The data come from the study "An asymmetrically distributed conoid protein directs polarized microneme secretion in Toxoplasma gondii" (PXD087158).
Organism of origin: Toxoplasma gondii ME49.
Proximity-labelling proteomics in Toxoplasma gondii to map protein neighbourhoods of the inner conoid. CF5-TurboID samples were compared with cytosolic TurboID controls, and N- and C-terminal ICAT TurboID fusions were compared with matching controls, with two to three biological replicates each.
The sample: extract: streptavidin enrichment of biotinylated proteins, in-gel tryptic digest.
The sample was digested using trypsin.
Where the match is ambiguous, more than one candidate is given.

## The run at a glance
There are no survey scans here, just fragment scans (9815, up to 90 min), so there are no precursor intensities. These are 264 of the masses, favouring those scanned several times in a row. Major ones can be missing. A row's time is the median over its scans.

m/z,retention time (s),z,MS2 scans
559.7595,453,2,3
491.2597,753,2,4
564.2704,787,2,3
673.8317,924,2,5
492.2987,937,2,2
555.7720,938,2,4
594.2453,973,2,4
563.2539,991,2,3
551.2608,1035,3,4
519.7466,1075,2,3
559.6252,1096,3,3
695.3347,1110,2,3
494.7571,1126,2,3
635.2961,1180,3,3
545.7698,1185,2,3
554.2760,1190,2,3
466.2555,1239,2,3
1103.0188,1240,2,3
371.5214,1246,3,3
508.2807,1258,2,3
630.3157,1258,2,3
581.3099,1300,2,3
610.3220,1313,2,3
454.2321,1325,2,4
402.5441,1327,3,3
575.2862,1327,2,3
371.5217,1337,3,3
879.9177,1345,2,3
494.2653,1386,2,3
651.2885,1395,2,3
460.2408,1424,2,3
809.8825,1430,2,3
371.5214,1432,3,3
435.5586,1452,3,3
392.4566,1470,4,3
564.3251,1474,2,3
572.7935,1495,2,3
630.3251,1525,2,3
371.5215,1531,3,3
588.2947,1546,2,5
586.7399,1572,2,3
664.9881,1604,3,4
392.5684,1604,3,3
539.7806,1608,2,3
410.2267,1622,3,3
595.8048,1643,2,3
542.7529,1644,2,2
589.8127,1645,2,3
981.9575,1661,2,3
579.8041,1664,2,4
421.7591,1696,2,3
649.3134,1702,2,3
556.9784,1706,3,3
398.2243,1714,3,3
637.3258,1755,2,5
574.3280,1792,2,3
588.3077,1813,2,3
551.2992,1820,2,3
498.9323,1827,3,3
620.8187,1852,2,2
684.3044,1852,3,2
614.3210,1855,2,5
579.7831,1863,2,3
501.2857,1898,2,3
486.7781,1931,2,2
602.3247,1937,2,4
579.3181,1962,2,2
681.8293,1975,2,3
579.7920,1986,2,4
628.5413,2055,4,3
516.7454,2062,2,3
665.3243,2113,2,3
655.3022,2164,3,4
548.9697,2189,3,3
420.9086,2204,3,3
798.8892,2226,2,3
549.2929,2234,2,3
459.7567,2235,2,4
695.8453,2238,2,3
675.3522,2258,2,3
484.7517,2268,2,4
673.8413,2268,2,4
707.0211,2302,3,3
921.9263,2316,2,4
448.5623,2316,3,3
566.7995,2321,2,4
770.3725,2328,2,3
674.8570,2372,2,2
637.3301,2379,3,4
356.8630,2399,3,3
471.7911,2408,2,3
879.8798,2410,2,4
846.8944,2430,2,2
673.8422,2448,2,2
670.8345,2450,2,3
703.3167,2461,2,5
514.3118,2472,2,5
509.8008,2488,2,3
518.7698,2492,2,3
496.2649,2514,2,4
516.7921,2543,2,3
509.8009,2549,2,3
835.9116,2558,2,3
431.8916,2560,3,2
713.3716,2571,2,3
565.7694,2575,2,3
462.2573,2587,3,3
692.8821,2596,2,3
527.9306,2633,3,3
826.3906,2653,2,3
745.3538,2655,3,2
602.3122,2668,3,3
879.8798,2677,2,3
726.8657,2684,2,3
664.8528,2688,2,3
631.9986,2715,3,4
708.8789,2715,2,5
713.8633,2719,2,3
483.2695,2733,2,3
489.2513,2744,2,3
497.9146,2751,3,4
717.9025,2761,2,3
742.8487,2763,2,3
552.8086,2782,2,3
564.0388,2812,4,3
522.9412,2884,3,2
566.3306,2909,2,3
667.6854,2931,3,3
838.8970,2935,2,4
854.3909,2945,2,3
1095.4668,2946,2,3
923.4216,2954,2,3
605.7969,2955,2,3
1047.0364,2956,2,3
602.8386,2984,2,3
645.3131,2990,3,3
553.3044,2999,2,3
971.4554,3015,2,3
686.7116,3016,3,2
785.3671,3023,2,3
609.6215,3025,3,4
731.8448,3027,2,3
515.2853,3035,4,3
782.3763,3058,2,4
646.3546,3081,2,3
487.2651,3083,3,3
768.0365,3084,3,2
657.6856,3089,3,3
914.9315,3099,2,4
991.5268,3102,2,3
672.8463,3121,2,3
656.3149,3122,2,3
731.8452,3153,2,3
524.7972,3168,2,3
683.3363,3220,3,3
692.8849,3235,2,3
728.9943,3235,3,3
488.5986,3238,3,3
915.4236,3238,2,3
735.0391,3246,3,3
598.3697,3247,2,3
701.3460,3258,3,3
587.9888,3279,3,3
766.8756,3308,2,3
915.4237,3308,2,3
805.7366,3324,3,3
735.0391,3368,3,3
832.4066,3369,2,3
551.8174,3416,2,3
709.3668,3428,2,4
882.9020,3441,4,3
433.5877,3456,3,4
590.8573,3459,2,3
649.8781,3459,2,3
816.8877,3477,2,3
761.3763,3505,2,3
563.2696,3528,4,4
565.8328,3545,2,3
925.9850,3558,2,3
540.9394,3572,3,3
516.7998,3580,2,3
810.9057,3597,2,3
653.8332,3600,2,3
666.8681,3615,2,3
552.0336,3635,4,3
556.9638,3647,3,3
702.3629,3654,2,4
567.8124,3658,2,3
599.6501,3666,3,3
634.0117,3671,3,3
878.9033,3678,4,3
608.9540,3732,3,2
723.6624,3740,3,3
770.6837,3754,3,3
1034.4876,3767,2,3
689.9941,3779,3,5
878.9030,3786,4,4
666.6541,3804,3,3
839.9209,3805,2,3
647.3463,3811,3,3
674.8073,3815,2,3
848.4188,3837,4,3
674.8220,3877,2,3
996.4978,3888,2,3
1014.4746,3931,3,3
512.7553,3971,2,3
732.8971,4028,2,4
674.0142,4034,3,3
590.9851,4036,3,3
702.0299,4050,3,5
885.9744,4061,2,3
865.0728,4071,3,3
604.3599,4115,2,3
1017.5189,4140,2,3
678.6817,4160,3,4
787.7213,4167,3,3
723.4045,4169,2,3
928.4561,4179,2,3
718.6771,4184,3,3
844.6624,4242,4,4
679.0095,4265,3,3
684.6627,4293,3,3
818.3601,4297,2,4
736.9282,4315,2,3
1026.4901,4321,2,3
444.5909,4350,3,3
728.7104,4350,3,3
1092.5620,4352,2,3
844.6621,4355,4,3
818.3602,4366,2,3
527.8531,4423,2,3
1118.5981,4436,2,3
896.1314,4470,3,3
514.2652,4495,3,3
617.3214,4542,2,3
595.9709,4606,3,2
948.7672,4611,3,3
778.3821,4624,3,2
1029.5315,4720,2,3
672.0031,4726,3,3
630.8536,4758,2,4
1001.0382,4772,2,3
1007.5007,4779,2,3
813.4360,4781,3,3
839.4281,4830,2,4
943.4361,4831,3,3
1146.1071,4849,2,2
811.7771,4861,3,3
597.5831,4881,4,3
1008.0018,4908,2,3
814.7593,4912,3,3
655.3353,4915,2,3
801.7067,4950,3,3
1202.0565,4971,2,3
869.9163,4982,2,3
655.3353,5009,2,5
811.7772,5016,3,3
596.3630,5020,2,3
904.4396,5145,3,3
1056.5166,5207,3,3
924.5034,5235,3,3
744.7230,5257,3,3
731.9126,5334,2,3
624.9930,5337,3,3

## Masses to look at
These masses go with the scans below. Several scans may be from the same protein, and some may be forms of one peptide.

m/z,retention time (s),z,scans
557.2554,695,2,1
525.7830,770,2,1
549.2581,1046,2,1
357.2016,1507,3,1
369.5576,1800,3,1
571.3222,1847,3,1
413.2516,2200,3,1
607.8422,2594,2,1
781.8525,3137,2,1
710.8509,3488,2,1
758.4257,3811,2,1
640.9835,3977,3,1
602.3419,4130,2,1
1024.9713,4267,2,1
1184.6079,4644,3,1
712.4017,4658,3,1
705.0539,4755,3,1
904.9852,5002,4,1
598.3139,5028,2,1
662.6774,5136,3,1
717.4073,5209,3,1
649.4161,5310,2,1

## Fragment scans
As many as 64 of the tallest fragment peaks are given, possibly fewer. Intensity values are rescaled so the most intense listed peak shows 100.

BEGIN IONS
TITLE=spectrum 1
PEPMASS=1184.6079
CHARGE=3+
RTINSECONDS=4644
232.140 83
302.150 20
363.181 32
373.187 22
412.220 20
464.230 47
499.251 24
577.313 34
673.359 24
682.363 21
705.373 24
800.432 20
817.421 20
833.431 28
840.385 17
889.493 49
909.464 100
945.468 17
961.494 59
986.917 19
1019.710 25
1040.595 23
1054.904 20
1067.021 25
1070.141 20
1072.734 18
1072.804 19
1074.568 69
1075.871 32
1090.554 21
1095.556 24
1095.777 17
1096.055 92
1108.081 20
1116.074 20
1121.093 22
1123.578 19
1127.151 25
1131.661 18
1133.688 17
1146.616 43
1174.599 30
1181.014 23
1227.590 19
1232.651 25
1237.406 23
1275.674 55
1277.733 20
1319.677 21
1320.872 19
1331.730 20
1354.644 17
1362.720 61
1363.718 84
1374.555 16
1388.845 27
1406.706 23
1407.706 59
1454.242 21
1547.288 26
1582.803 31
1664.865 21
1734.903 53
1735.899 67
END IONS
Hits:
- GALFASVSRPAFASPGFAPSGGLSSSALQQQLTMGR, probability 90%
From: Corepressor complex CRC230 (CRC230, S8EVD3)
Fragment ions: y2 (232.140), int. PGF (302.150), y3 (363.181), int. PGFA (373.187), int. PSGGL (412.220), y4 (464.230), int. PSGGLS (499.251), y5 (577.313), b14-NH3++ (673.359), y6 (705.373), y16++ (817.421), y7 (833.431), b9 (889.493), y18++ (909.464), y8 (961.494), y9 (1074.568), y22++ (1095.556), b24-H2O++ (1108.081), y24++ (1174.599), y11 (1232.651), b13 (1275.674), y12 (1319.677), b14 (1362.720), b14 M+1 (1363.718), y13 (1406.706), b18 (1734.903), b18 M+1 (1735.899)

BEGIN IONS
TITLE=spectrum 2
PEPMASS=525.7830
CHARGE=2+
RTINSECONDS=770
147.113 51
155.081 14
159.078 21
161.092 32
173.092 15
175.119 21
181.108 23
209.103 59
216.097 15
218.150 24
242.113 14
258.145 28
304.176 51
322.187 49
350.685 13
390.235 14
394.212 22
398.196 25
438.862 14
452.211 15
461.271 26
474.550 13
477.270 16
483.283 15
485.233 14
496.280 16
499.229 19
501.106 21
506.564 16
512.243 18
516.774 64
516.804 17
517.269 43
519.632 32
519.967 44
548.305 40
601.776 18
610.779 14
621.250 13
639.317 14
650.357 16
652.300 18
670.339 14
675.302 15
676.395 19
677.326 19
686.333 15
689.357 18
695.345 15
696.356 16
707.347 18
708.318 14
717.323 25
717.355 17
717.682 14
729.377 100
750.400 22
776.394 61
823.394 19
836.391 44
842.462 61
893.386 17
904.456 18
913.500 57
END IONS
Hits:
- HALPEEVQK, probability 99%
From: Lon protease homolog (TGME49_308580, A0A125YZP5)
Fragment ions: y1 (147.113), a2 (181.108), b2 (209.103), y2-NH3 (258.145), b3-H2O (304.176), b3 (322.187), precursor-H2O++ (516.774), precursor-NH3++ (517.269), b6 (677.326), y6 (729.377), b7 (776.394), y7 (842.462), b8 (904.456), y8 (913.500)

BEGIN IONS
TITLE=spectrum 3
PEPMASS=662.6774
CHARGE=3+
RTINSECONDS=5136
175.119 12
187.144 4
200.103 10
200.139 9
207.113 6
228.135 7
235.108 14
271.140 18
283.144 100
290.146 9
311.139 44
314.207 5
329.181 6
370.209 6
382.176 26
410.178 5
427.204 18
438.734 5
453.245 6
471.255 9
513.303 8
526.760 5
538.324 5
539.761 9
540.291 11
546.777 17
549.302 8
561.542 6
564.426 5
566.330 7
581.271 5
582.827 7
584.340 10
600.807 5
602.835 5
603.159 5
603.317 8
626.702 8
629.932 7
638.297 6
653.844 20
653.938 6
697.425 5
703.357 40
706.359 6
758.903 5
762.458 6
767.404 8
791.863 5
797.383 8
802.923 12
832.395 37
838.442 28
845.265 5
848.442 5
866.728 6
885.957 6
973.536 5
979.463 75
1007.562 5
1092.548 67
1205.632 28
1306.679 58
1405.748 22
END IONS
Hits:
- FYAAQVTLIFEYLHDR, probability 99%
From: AGC kinase (TGME49_226030, A0A125YVN4)
Fragment ions: y1 (175.119), int. AQ (200.103), int. QV-CO (200.139), int. YA-CO (207.113), int. QV (228.135), int. YA (235.108), int. AAQ (271.140), a2 (283.144), y2 (290.146), b2 (311.139), int. VTL (314.207), int. QVT (329.181), int. AAQV (370.209), b3 (382.176), y3-NH3 (410.178), y3 (427.204), y4 (540.291), y8++ (546.777), b5 (581.271), y9++ (603.317), y10++ (653.844), y5 (703.357), y12++ (767.404), y13++ (802.923), y6 (832.395), y14++ (838.442), y7 (979.463), b9 (1007.562), y8 (1092.548), y9 (1205.632), y10 (1306.679), y11 (1405.748)

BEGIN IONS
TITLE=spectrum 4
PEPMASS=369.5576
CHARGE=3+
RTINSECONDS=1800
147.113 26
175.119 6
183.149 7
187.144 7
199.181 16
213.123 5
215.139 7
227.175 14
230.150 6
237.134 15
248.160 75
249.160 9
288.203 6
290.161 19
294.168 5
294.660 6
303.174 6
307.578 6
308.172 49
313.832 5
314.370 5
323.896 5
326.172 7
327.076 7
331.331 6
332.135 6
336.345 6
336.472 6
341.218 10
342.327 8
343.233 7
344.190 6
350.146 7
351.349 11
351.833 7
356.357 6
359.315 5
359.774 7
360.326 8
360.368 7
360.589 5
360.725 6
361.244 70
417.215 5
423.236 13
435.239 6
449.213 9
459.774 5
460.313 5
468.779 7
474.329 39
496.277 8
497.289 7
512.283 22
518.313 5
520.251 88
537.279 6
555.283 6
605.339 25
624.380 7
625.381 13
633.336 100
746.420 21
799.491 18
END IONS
Hits:
- AVHPDILITK, probability 99%
From: DNA-directed RNA polymerase I RPAC1 (POLR1C, A0A125YSE6)
Fragment ions: y1 (147.113), int. IT-CO (187.144), int. IL-CO (199.181), int. IT (215.139), int. IL (227.175), y2-H2O (230.150), int. VH (237.134), y2 (248.160), b3-H2O (290.161), b3 (308.172), int. PDI (326.172), y3-H2O (343.233), int. HPD (350.146), y3 (361.244), int. VHPD (449.213), y8-H2O++ (459.774), y8++ (468.779), y4 (474.329), y9++ (518.313), b5 (520.251), a6 (605.339), b6 (633.336), b7 (746.420), y7 (799.491)

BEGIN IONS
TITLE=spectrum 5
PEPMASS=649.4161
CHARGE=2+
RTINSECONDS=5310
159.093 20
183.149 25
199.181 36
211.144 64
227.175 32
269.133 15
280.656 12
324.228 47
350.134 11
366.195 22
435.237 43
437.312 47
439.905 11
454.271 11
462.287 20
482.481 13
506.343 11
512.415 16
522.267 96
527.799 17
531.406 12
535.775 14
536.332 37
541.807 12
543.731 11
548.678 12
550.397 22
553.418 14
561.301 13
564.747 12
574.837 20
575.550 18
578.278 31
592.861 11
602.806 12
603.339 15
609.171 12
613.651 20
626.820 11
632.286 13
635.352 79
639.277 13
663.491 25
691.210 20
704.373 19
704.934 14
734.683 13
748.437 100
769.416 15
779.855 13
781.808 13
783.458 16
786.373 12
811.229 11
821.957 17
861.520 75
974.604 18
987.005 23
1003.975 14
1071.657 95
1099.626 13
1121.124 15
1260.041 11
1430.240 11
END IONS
Hits:
- LLPLLLLSPYR, probability 99%
From: Beta-tubulin cofactor D, putative (TGME49_297420, S8F8C6)
Fragment ions: int. LP-CO (183.149), a2 (199.181), int. LP (211.144), b2 (227.175), b3 (324.228), y3 (435.237), b4 (437.312), y4 (522.267), y9++ (536.332), b5 (550.397), y5 (635.352), y6 (748.437), y7 (861.520), y8 (974.604), y9 (1071.657)

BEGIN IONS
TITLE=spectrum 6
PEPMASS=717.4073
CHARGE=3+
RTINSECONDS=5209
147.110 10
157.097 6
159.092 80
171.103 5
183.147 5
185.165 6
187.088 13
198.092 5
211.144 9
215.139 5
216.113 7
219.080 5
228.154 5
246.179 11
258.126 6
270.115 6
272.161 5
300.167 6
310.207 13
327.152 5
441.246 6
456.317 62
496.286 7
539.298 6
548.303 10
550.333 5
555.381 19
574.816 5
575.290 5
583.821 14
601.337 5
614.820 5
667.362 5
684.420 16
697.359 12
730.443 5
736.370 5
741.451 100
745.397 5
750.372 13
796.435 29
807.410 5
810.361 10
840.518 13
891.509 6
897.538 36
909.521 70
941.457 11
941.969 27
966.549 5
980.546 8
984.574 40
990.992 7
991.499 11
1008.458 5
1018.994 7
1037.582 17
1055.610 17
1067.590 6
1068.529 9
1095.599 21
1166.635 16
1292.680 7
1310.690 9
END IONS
Hits:
- ELLHGFVLWASGVGEVPLVK, probability 99%
From: NADH:ubiquinone reductase (non-electrogenic) (TGME49_288830, S8EWS1)
Fragment ions: y1 (147.110), int. GV (157.097), W immonium (159.092), int. PL (211.144), a2 (215.139), y2 (246.179), int. WA (258.126), y4 (456.317), b9-H2O++ (539.298), b9++ (548.303), y5 (555.381), b10-H2O++ (574.816), b10++ (583.821), b6 (697.359), y7 (741.451), b7 (796.435), y8 (840.518), b8-H2O (891.509), y9 (897.538), b8 (909.521), y10 (984.574), y11 (1055.610), b9 (1095.599), b10 (1166.635), b12-H2O (1292.680), b12 (1310.690)

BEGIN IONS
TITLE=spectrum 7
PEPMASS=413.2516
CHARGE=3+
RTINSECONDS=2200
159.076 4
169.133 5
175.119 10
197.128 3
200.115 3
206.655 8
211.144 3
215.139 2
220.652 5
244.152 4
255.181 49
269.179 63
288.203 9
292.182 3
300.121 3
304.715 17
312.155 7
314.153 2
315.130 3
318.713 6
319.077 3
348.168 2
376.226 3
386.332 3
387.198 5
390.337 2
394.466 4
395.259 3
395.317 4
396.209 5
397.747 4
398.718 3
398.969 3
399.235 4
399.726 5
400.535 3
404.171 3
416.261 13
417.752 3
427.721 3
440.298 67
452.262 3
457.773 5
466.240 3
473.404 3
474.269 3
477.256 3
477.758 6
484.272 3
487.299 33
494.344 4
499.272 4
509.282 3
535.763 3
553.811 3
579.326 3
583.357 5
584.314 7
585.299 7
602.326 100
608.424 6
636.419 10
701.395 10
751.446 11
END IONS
Hits:
- LRGLPVDAQLR, probability 99%
From: NADH:ubiquinone reductase (non-electrogenic) (TGME49_288830, S8EWS1)
Fragment ions: int. PV-CO (169.133), y1 (175.119), int. PV (197.128), int. LP (211.144), b4++ (220.652), y4++ (244.152), b5++ (269.179), y2 (288.203), int. PVD (312.155), int. DAQ (315.130), b6++ (318.713), b7++ (376.226), y3-NH3 (399.235), y7++ (399.726), y3 (416.261), b4 (440.298), y4 (487.299), y5-H2O (584.314), y5-NH3 (585.299), y5 (602.326), a6 (608.424), b6 (636.419), y6 (701.395), b7 (751.446)

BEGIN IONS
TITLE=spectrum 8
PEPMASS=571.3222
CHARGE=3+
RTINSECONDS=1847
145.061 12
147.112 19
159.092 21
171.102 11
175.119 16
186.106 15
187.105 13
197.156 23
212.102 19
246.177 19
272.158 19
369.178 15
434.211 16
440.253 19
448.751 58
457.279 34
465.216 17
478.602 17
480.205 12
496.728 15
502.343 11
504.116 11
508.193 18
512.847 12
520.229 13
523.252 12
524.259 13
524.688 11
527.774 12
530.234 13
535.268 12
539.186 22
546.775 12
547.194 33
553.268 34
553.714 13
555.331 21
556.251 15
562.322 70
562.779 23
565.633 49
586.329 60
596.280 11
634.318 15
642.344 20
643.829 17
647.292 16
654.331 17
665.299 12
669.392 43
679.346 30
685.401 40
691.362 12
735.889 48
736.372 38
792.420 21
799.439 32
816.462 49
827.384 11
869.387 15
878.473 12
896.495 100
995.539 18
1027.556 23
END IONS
Hits:
- KIIAENFPNVEGKPR, probability 99%
From: NADH:ubiquinone reductase (non-electrogenic) (TGME49_288830, S8EWS1)
Fragment ions: y1 (175.119), y8++ (448.751), y5 (586.329), y11++ (643.829), b6 (669.392), y12++ (679.346), y6 (685.401), y13++ (735.889), y7 (799.439), b7 (816.462), y8 (896.495), b9 (1027.556)

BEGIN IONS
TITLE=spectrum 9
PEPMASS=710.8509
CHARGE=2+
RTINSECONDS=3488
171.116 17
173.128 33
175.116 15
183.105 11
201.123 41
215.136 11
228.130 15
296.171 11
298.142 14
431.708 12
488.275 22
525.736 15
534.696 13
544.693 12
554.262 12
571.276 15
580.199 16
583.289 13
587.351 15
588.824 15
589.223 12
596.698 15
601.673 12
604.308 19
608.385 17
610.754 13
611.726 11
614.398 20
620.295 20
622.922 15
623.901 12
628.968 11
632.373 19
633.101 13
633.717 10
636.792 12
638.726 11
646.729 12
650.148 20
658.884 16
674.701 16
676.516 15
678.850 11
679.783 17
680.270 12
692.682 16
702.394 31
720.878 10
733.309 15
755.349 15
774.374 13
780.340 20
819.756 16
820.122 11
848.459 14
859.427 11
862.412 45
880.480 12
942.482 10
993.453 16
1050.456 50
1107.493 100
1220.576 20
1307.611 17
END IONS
Hits:
- ISLGGMC[Carbamidomethyl]DVAELR, probability 99%
From: Lon protease homolog (TGME49_308580, A0A125YZP5)
Fragment ions: a2 (173.128), y1 (175.116), b2 (201.123), y7++ (431.708), y4 (488.275), y9++ (525.736), y5 (587.351), y7 (862.412), y8 (993.453), y9 (1050.456), y10 (1107.493), y11 (1220.576), y12 (1307.611)

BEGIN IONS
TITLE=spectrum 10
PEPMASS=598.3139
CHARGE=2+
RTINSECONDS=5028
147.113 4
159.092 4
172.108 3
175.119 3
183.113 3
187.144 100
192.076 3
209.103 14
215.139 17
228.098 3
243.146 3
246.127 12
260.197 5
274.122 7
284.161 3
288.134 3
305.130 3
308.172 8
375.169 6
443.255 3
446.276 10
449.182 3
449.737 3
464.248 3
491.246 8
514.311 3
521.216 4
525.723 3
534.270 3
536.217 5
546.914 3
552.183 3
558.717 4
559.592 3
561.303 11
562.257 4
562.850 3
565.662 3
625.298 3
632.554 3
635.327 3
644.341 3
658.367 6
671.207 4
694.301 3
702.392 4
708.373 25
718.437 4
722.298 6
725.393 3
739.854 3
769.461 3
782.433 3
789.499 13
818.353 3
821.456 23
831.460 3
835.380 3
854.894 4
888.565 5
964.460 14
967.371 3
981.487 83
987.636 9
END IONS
Hits:
- TIC[Carbamidomethyl]LFDWLK, probability 99%
From: NADH:ubiquinone reductase (non-electrogenic) (TGME49_288830, S8EWS1)
Fragment ions: y1 (147.113), W immonium (159.092), a2 (187.144), b2 (215.139), int. IC[Carbamidomethyl]-CO (246.127), y2 (260.197), int. IC[Carbamidomethyl] (274.122), b3 (375.169), y3 (446.276), int. FDW (449.182), y7++ (491.246), int. C[Carbamidomethyl]LFD (536.217), y4 (561.303), b5 (635.327), y5 (708.373), y6 (821.456), y7-NH3 (964.460), y7 (981.487)

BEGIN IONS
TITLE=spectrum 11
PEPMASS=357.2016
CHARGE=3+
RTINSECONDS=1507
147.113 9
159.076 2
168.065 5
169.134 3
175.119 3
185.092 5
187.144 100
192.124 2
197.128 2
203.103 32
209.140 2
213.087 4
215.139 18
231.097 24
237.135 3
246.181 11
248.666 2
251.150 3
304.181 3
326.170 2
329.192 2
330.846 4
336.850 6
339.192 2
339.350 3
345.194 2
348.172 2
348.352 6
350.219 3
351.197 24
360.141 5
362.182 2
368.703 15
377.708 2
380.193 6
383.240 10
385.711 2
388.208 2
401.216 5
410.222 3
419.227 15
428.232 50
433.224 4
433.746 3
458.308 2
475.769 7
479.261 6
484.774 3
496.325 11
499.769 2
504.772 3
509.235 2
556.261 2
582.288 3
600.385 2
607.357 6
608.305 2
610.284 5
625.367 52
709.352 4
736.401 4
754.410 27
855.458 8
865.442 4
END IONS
Hits:
- TLTEELHVK, probability 99%
From: NADH:ubiquinone reductase (non-electrogenic) (TGME49_288830, S8EWS1)
Fragment ions: y1 (147.113), a2 (187.144), y3++ (192.124), b2-H2O (197.128), int. TE-CO (203.103), int. HV-CO (209.140), int. TE-H2O (213.087), b2 (215.139), int. TE (231.097), int. HV (237.135), y2 (246.181), y4++ (248.666), int. LH (251.150), y5-H2O++ (304.181), int. LHV (350.219), precursor-H2O+++ (351.197), int. TEE (360.141), int. ELH-H2O (362.182), y6-H2O++ (368.703), y6++ (377.708), int. ELH (380.193), y3 (383.240), y7-H2O++ (419.227), y7++ (428.232), y8-H2O++ (475.769), int. ELHV (479.261), y8++ (484.774), y4 (496.325), int. EELH (509.235), b5-H2O (556.261), y5-H2O (607.357), y5 (625.367), y6-H2O (736.401), y6 (754.410), y7 (855.458)

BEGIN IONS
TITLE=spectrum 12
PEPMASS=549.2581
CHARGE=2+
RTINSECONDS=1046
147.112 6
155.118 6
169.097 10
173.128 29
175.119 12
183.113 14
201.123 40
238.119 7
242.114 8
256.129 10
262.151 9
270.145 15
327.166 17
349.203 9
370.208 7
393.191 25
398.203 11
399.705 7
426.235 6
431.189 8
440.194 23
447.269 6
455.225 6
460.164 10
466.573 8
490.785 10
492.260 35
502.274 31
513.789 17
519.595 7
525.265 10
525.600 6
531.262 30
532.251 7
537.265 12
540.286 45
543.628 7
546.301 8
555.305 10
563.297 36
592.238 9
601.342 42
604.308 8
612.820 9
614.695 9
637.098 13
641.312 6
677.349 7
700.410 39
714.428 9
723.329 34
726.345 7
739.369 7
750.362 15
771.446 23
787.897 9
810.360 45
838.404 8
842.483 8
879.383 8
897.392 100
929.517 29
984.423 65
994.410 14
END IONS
Hits:
- LSSSC[Carbamidomethyl]AVMSR, probability 99%
From: Corepressor complex CRC230 (CRC230, S8EVD3)
Fragment ions: a2 (173.128), y1 (175.119), b2-H2O (183.113), b2 (201.123), y2 (262.151), b3-H2O (270.145), y3 (393.191), y8-H2O++ (440.194), y4 (492.260), y5 (563.297), y6 (723.329), y7 (810.360), y8-H2O (879.383), y8 (897.392), y9 (984.423)

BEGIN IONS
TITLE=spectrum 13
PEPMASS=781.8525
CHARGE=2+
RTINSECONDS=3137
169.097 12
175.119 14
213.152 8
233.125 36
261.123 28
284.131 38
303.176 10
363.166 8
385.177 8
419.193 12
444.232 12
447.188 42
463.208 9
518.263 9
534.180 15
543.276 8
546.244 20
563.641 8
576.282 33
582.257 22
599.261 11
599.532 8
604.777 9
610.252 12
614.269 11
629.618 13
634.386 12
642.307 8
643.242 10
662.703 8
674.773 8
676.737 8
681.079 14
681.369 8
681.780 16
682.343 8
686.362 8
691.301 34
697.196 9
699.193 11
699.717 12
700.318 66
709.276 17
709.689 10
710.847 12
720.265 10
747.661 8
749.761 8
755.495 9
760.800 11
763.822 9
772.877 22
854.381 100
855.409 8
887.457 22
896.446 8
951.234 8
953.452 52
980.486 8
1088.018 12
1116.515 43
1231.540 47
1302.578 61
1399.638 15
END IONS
Hits:
- YPADYVYDLC[Carbamidomethyl]GAR, probability 99%
From: Corepressor complex CRC230 (CRC230, S8EVD3)
Fragment ions: int. PA (169.097), y1 (175.119), a2 (233.125), b2 (261.123), y3 (303.176), a4 (419.193), b4 (447.188), y4 (463.208), a5 (582.257), b5 (610.252), y12++ (700.318), y7 (854.381), y8 (953.452), y9 (1116.515), y10 (1231.540), y11 (1302.578), y12 (1399.638)

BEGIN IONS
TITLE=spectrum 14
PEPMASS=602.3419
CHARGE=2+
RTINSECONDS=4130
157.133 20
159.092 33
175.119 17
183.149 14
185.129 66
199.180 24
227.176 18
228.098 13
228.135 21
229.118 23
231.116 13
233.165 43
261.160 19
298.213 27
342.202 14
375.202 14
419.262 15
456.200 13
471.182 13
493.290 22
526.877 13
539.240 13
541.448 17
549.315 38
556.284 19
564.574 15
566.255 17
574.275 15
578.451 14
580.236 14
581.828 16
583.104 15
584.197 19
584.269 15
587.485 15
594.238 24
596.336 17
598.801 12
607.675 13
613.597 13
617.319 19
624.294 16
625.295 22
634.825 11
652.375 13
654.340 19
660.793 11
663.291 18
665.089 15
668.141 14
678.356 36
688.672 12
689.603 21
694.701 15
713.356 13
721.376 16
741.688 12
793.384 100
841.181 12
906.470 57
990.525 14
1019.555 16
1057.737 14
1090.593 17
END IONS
Hits:
- LALLDEFQVR, probability 99%
From: Uncharacterized protein (TGME49_249550, S8EVQ2)
Fragment ions: a2 (157.133), y1 (175.119), b2 (185.129), b3 (298.213), int. LLD (342.202), int. FQV (375.202), y4 (549.315), y5 (678.356), y6 (793.384), y7 (906.470), y8 (1019.555), y9 (1090.593)

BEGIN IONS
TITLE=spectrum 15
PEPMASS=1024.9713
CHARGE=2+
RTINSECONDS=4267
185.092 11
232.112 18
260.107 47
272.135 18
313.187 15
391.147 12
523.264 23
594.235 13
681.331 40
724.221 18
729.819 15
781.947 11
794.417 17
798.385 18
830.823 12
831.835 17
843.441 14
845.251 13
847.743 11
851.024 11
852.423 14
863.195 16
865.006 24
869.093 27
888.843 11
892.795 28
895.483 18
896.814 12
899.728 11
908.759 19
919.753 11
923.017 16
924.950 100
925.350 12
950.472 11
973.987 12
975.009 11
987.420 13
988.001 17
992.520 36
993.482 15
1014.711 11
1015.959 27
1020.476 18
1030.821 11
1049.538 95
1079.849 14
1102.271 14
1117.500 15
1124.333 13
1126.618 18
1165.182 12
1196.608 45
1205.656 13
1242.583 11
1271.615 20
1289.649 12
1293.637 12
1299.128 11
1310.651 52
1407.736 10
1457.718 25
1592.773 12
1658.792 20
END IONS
Hits:
- C[Carbamidomethyl]VMSNFNFGPTLGTGSFGR, probability 99%
From: AGC kinase (TGME49_226030, A0A125YVN4)
Fragment ions: a2 (232.112), b2 (260.107), b3 (391.147), y5 (523.264), y7 (681.331), y8 (794.417), y10 (992.520), precursor-H2O++ (1015.959), y11 (1049.538), y12 (1196.608), y13 (1310.651), y14 (1457.718), y16 (1658.792)

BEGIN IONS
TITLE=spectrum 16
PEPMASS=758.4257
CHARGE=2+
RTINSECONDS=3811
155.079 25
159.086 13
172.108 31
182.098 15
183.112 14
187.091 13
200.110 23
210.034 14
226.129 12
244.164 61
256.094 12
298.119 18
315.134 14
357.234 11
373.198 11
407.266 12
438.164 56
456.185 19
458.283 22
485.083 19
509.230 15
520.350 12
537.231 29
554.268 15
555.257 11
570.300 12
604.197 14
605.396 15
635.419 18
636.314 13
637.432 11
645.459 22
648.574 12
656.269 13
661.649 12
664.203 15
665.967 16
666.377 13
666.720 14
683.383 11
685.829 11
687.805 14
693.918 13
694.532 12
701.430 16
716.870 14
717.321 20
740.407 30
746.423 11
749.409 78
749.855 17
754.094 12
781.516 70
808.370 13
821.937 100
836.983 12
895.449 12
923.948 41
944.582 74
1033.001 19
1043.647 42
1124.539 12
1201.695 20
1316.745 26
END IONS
Hits:
- QADGTVYPLITLPK, probability 90%
From: Uncharacterized protein (TGME49_217510, S8G8Y2)
Fragment ions: a2 (172.108), y2 (244.164), b3 (315.134), b7-H2O (717.321), precursor-H2O++ (749.409), y7 (781.516), y8 (944.582), y9 (1043.647), y11 (1201.695), y12 (1316.745)

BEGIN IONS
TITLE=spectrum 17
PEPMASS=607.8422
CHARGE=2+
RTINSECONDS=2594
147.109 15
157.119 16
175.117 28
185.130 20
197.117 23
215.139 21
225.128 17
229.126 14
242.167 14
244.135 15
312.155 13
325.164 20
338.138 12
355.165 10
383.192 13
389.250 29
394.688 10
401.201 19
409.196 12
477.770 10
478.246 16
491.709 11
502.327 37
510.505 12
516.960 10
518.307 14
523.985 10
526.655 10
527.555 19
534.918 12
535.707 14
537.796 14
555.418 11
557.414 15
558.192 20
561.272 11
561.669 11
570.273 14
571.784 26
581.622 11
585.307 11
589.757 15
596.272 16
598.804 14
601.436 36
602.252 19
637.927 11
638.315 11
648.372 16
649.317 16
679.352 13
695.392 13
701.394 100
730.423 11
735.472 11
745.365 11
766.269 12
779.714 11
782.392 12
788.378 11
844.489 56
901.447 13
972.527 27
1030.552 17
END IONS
Hits:
- ALDTLPSSALAR, probability 60%
- ELQNEVITLR, probability 5%
From: Uncharacterized protein (TGME49_306300, S8GG66), if the peptide is right
Fragment ions, taking the likeliest candidate: y1 (175.117), b2 (185.130), y2-NH3 (229.126), b4-H2O (383.192), b4 (401.201), y7 (701.394), y10 (1030.552)

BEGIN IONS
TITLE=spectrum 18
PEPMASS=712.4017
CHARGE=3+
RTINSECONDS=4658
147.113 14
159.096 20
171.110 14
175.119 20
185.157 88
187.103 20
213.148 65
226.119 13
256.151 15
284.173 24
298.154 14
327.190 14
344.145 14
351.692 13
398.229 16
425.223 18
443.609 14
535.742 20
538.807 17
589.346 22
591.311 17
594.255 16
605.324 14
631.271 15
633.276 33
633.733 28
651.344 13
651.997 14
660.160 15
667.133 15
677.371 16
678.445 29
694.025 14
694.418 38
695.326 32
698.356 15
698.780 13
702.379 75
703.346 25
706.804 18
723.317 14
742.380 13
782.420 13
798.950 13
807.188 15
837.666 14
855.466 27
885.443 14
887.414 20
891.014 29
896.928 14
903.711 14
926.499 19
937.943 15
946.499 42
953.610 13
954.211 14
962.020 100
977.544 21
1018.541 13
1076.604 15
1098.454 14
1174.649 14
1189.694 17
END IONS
Hits:
- VLAAALLAHTDLPFPESTLR, probability 99%
From: Uncharacterized protein (TGME49_249550, S8EVQ2)
Fragment ions: y1 (175.119), y6++ (351.692), y7++ (425.223), b11++ (538.807), y5 (605.324), y6 (702.379), y13++ (742.380), y15++ (855.466), y17++ (926.499), y8 (946.499), y18++ (962.020), b11 (1076.604), b12 (1189.694)

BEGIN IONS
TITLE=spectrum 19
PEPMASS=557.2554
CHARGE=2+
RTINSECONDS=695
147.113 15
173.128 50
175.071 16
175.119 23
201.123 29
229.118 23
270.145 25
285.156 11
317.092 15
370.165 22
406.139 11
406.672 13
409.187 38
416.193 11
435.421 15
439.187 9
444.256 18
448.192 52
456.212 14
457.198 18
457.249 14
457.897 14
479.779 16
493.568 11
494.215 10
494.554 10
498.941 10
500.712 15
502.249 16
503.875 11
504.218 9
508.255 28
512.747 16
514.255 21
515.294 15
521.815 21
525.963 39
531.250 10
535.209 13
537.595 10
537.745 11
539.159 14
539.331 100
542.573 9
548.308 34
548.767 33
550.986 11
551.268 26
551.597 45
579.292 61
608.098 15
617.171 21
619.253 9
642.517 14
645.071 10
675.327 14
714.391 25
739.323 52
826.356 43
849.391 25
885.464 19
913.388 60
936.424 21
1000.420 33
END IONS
Relative to scan 12, this peptide measures about 15.99 Da heavier. Recurring here: scan 12's b2 and y1. Moved by the same mass: that scan's y3 to 409.187, y4 to 508.255, y5 to 579.292, y6 to 739.323, y7 to 826.356.
Hits:
- LSSSC[Carbamidomethyl]AVM[Oxidation]SR, probability 99%
From: Corepressor complex CRC230 (CRC230, S8EVD3)
Fragment ions: a2 (173.128), y1 (175.119), b2 (201.123), b3-H2O (270.145), y6++ (370.165), int. SSC[Carbamidomethyl]A (406.139), y3 (409.187), y4-CH4SO (444.256), y8-H2O++ (448.192), y8++ (457.198), y9++ (500.712), y4 (508.255), y5-CH4SO (515.294), y5 (579.292), y6-CH4SO (675.327), y6 (739.323), y7 (826.356), y8-CH4SO (849.391), y8 (913.388), y9-CH4SO (936.424), y9 (1000.420)

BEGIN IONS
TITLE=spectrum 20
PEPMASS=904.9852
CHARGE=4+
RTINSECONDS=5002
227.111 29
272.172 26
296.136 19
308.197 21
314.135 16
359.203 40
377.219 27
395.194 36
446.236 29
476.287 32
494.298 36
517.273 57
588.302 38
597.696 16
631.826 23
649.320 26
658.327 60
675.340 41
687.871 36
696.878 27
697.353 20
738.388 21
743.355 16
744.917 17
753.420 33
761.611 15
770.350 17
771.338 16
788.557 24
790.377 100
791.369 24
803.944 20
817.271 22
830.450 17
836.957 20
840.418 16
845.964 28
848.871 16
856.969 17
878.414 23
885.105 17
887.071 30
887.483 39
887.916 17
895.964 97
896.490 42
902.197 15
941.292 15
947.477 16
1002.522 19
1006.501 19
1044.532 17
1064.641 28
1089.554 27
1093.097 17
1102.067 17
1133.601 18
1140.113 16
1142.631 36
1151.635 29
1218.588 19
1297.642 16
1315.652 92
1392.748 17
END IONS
Hits:
- KHELEINTVQSILTTTPPLSVPESVIDSAASSPR, probability 90%
From: Uncharacterized protein (TGME49_217510, S8G8Y2)
Fragment ions: y2 (272.172), int. PPL (308.197), int. PES (314.135), y3 (359.203), y4 (446.236), int. PPLSV (494.298), y5 (517.273), b11-NH3++ (631.826), y13-H2O++ (649.320), y13++ (658.327), y7 (675.340), b12-H2O++ (687.871), b12++ (696.878), b13++ (753.420), y8 (790.377), b14++ (803.944), y18-H2O++ (895.964), y10 (1002.522), y11 (1089.554), b20-H2O++ (1093.097), b21-H2O++ (1142.631), b21++ (1151.635), y12 (1218.588), y13-H2O (1297.642), y13 (1315.652), b12 (1392.748)

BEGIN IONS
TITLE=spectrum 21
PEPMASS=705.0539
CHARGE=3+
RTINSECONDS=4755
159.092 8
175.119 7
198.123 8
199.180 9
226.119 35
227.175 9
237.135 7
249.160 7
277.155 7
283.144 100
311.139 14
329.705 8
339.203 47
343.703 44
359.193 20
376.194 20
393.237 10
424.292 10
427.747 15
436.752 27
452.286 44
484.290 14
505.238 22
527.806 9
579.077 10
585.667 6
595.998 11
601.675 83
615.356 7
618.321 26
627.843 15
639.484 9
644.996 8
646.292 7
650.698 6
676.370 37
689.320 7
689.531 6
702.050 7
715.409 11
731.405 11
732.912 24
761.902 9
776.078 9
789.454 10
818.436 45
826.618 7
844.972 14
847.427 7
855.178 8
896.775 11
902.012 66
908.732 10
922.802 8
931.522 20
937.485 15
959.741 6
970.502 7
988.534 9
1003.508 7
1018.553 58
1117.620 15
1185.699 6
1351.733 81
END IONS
Hits:
- YFPQLIPHVSISLIEGGSR, probability 99%
From: NADH:ubiquinone reductase (non-electrogenic) (TGME49_288830, S8EWS1)
Fragment ions: y1 (175.119), int. PQ-CO (198.123), int. LI-CO (199.180), int. PQ (226.119), int. LI (227.175), int. HV (237.135), a2 (283.144), b2 (311.139), int. PQL (339.203), y4 (376.194), int. PQLI (452.286), y5 (505.238), y17+++ (601.675), y6 (618.321), y12++ (627.843), y18+++ (650.698), y13++ (676.370), y7 (731.405), y14++ (732.912), y15++ (789.454), y8 (818.436), y16-NH3++ (844.972), y17++ (902.012), y9 (931.522), y10 (1018.553), y11 (1117.620), y13 (1351.733)

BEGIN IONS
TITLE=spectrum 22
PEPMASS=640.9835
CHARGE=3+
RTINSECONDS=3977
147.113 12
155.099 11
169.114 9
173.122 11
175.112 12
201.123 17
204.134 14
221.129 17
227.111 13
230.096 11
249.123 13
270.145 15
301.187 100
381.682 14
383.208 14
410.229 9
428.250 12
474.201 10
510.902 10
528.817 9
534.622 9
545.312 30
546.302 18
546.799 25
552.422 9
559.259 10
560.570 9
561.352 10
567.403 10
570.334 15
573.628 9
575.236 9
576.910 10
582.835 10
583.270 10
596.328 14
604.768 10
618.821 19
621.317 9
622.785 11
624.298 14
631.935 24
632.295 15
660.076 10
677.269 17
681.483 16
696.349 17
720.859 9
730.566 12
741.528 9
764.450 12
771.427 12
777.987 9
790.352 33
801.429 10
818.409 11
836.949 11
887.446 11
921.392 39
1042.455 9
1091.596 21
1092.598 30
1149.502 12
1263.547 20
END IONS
Hits:
- FYHNDLMLDNIMIPGK, probability 99%
From: Uncharacterized protein (TGME49_217510, S8G8Y2)
Fragment ions: y1 (147.113), y2 (204.134), y3 (301.187), int. NDLM (474.201), y5 (545.312), b5 (677.269), b6 (790.352), b7 (921.392), b9 (1149.502), b10 (1263.547)

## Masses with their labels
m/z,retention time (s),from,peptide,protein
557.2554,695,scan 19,LSSSC[Carbamidomethyl]AVM[Oxidation]SR,CRC230
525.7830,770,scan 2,HALPEEVQK,Lon protease homolog (A0A125YZP5)
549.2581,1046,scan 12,LSSSC[Carbamidomethyl]AVMSR,CRC230
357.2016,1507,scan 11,TLTEELHVK,NADH:ubiquinone reductase (non-electrogenic) (S8EWS1)
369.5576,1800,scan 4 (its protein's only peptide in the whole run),AVHPDILITK,POLR1C (rests on one peptide)
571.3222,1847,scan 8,KIIAENFPNVEGKPR,NADH:ubiquinone reductase (non-electrogenic) (S8EWS1)
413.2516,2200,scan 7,LRGLPVDAQLR,NADH:ubiquinone reductase (non-electrogenic) (S8EWS1)
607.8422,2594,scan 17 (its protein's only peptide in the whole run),ALDTLPSSALAR (uncertain),"Uncharacterized protein (S8GG66), if the peptide is right (rests on one peptide)"
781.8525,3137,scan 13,YPADYVYDLC[Carbamidomethyl]GAR,CRC230
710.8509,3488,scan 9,ISLGGMC[Carbamidomethyl]DVAELR,Lon protease homolog (A0A125YZP5)
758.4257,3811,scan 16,QADGTVYPLITLPK,Uncharacterized protein (S8G8Y2)
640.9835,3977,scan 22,FYHNDLMLDNIMIPGK,Uncharacterized protein (S8G8Y2)
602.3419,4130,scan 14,LALLDEFQVR,Uncharacterized protein (S8EVQ2)
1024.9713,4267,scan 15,C[Carbamidomethyl]VMSNFNFGPTLGTGSFGR,AGC kinase (A0A125YVN4)
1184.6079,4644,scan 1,GALFASVSRPAFASPGFAPSGGLSSSALQQQLTMGR,CRC230
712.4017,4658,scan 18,VLAAALLAHTDLPFPESTLR,Uncharacterized protein (S8EVQ2)
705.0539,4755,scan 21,YFPQLIPHVSISLIEGGSR,NADH:ubiquinone reductase (non-electrogenic) (S8EWS1)
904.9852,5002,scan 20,KHELEINTVQSILTTTPPLSVPESVIDSAASSPR,Uncharacterized protein (S8G8Y2)
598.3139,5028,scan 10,TIC[Carbamidomethyl]LFDWLK,NADH:ubiquinone reductase (non-electrogenic) (S8EWS1)
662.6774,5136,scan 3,FYAAQVTLIFEYLHDR,AGC kinase (A0A125YVN4)
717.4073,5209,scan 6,ELLHGFVLWASGVGEVPLVK,NADH:ubiquinone reductase (non-electrogenic) (S8EWS1)
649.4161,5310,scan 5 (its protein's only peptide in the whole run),LLPLLLLSPYR,"Beta-tubulin cofactor D, putative (S8F8C6) (rests on one peptide)"

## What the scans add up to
- Scans 1, 12, 13 and 19: 3 peptides of Corepressor complex CRC230 (CRC230, S8EVD3). These scans cover residues 961-973, 1026-1061 and 1175-1184 of its 1916 residues.
- Scans 2 and 9: 2 peptides of Lon protease homolog (TGME49_308580, A0A125YZP5). These scans cover residues 939-947 and 1058-1070 of its 1498 residues.
- Scans 3 and 15: 2 peptides of AGC kinase (TGME49_226030, A0A125YVN4). These scans cover residues 29-47 and 138-153 of its 343 residues.
- Scans 6, 7, 8, 10, 11 and 21: 6 peptides of NADH:ubiquinone reductase (non-electrogenic) (TGME49_288830, S8EWS1). These scans cover residues 341-359, 375-383, 413-458 and 632-640 of its 657 residues.
- Scans 14 and 18: 2 peptides of Uncharacterized protein (TGME49_249550, S8EVQ2). These scans cover residues 800-809 and 1386-1405 of its 1813 residues.
- Scans 16, 20 and 22: 3 peptides of Uncharacterized protein (TGME49_217510, S8G8Y2). These scans cover residues 71-104, 275-290 and 318-331 of its 380 residues.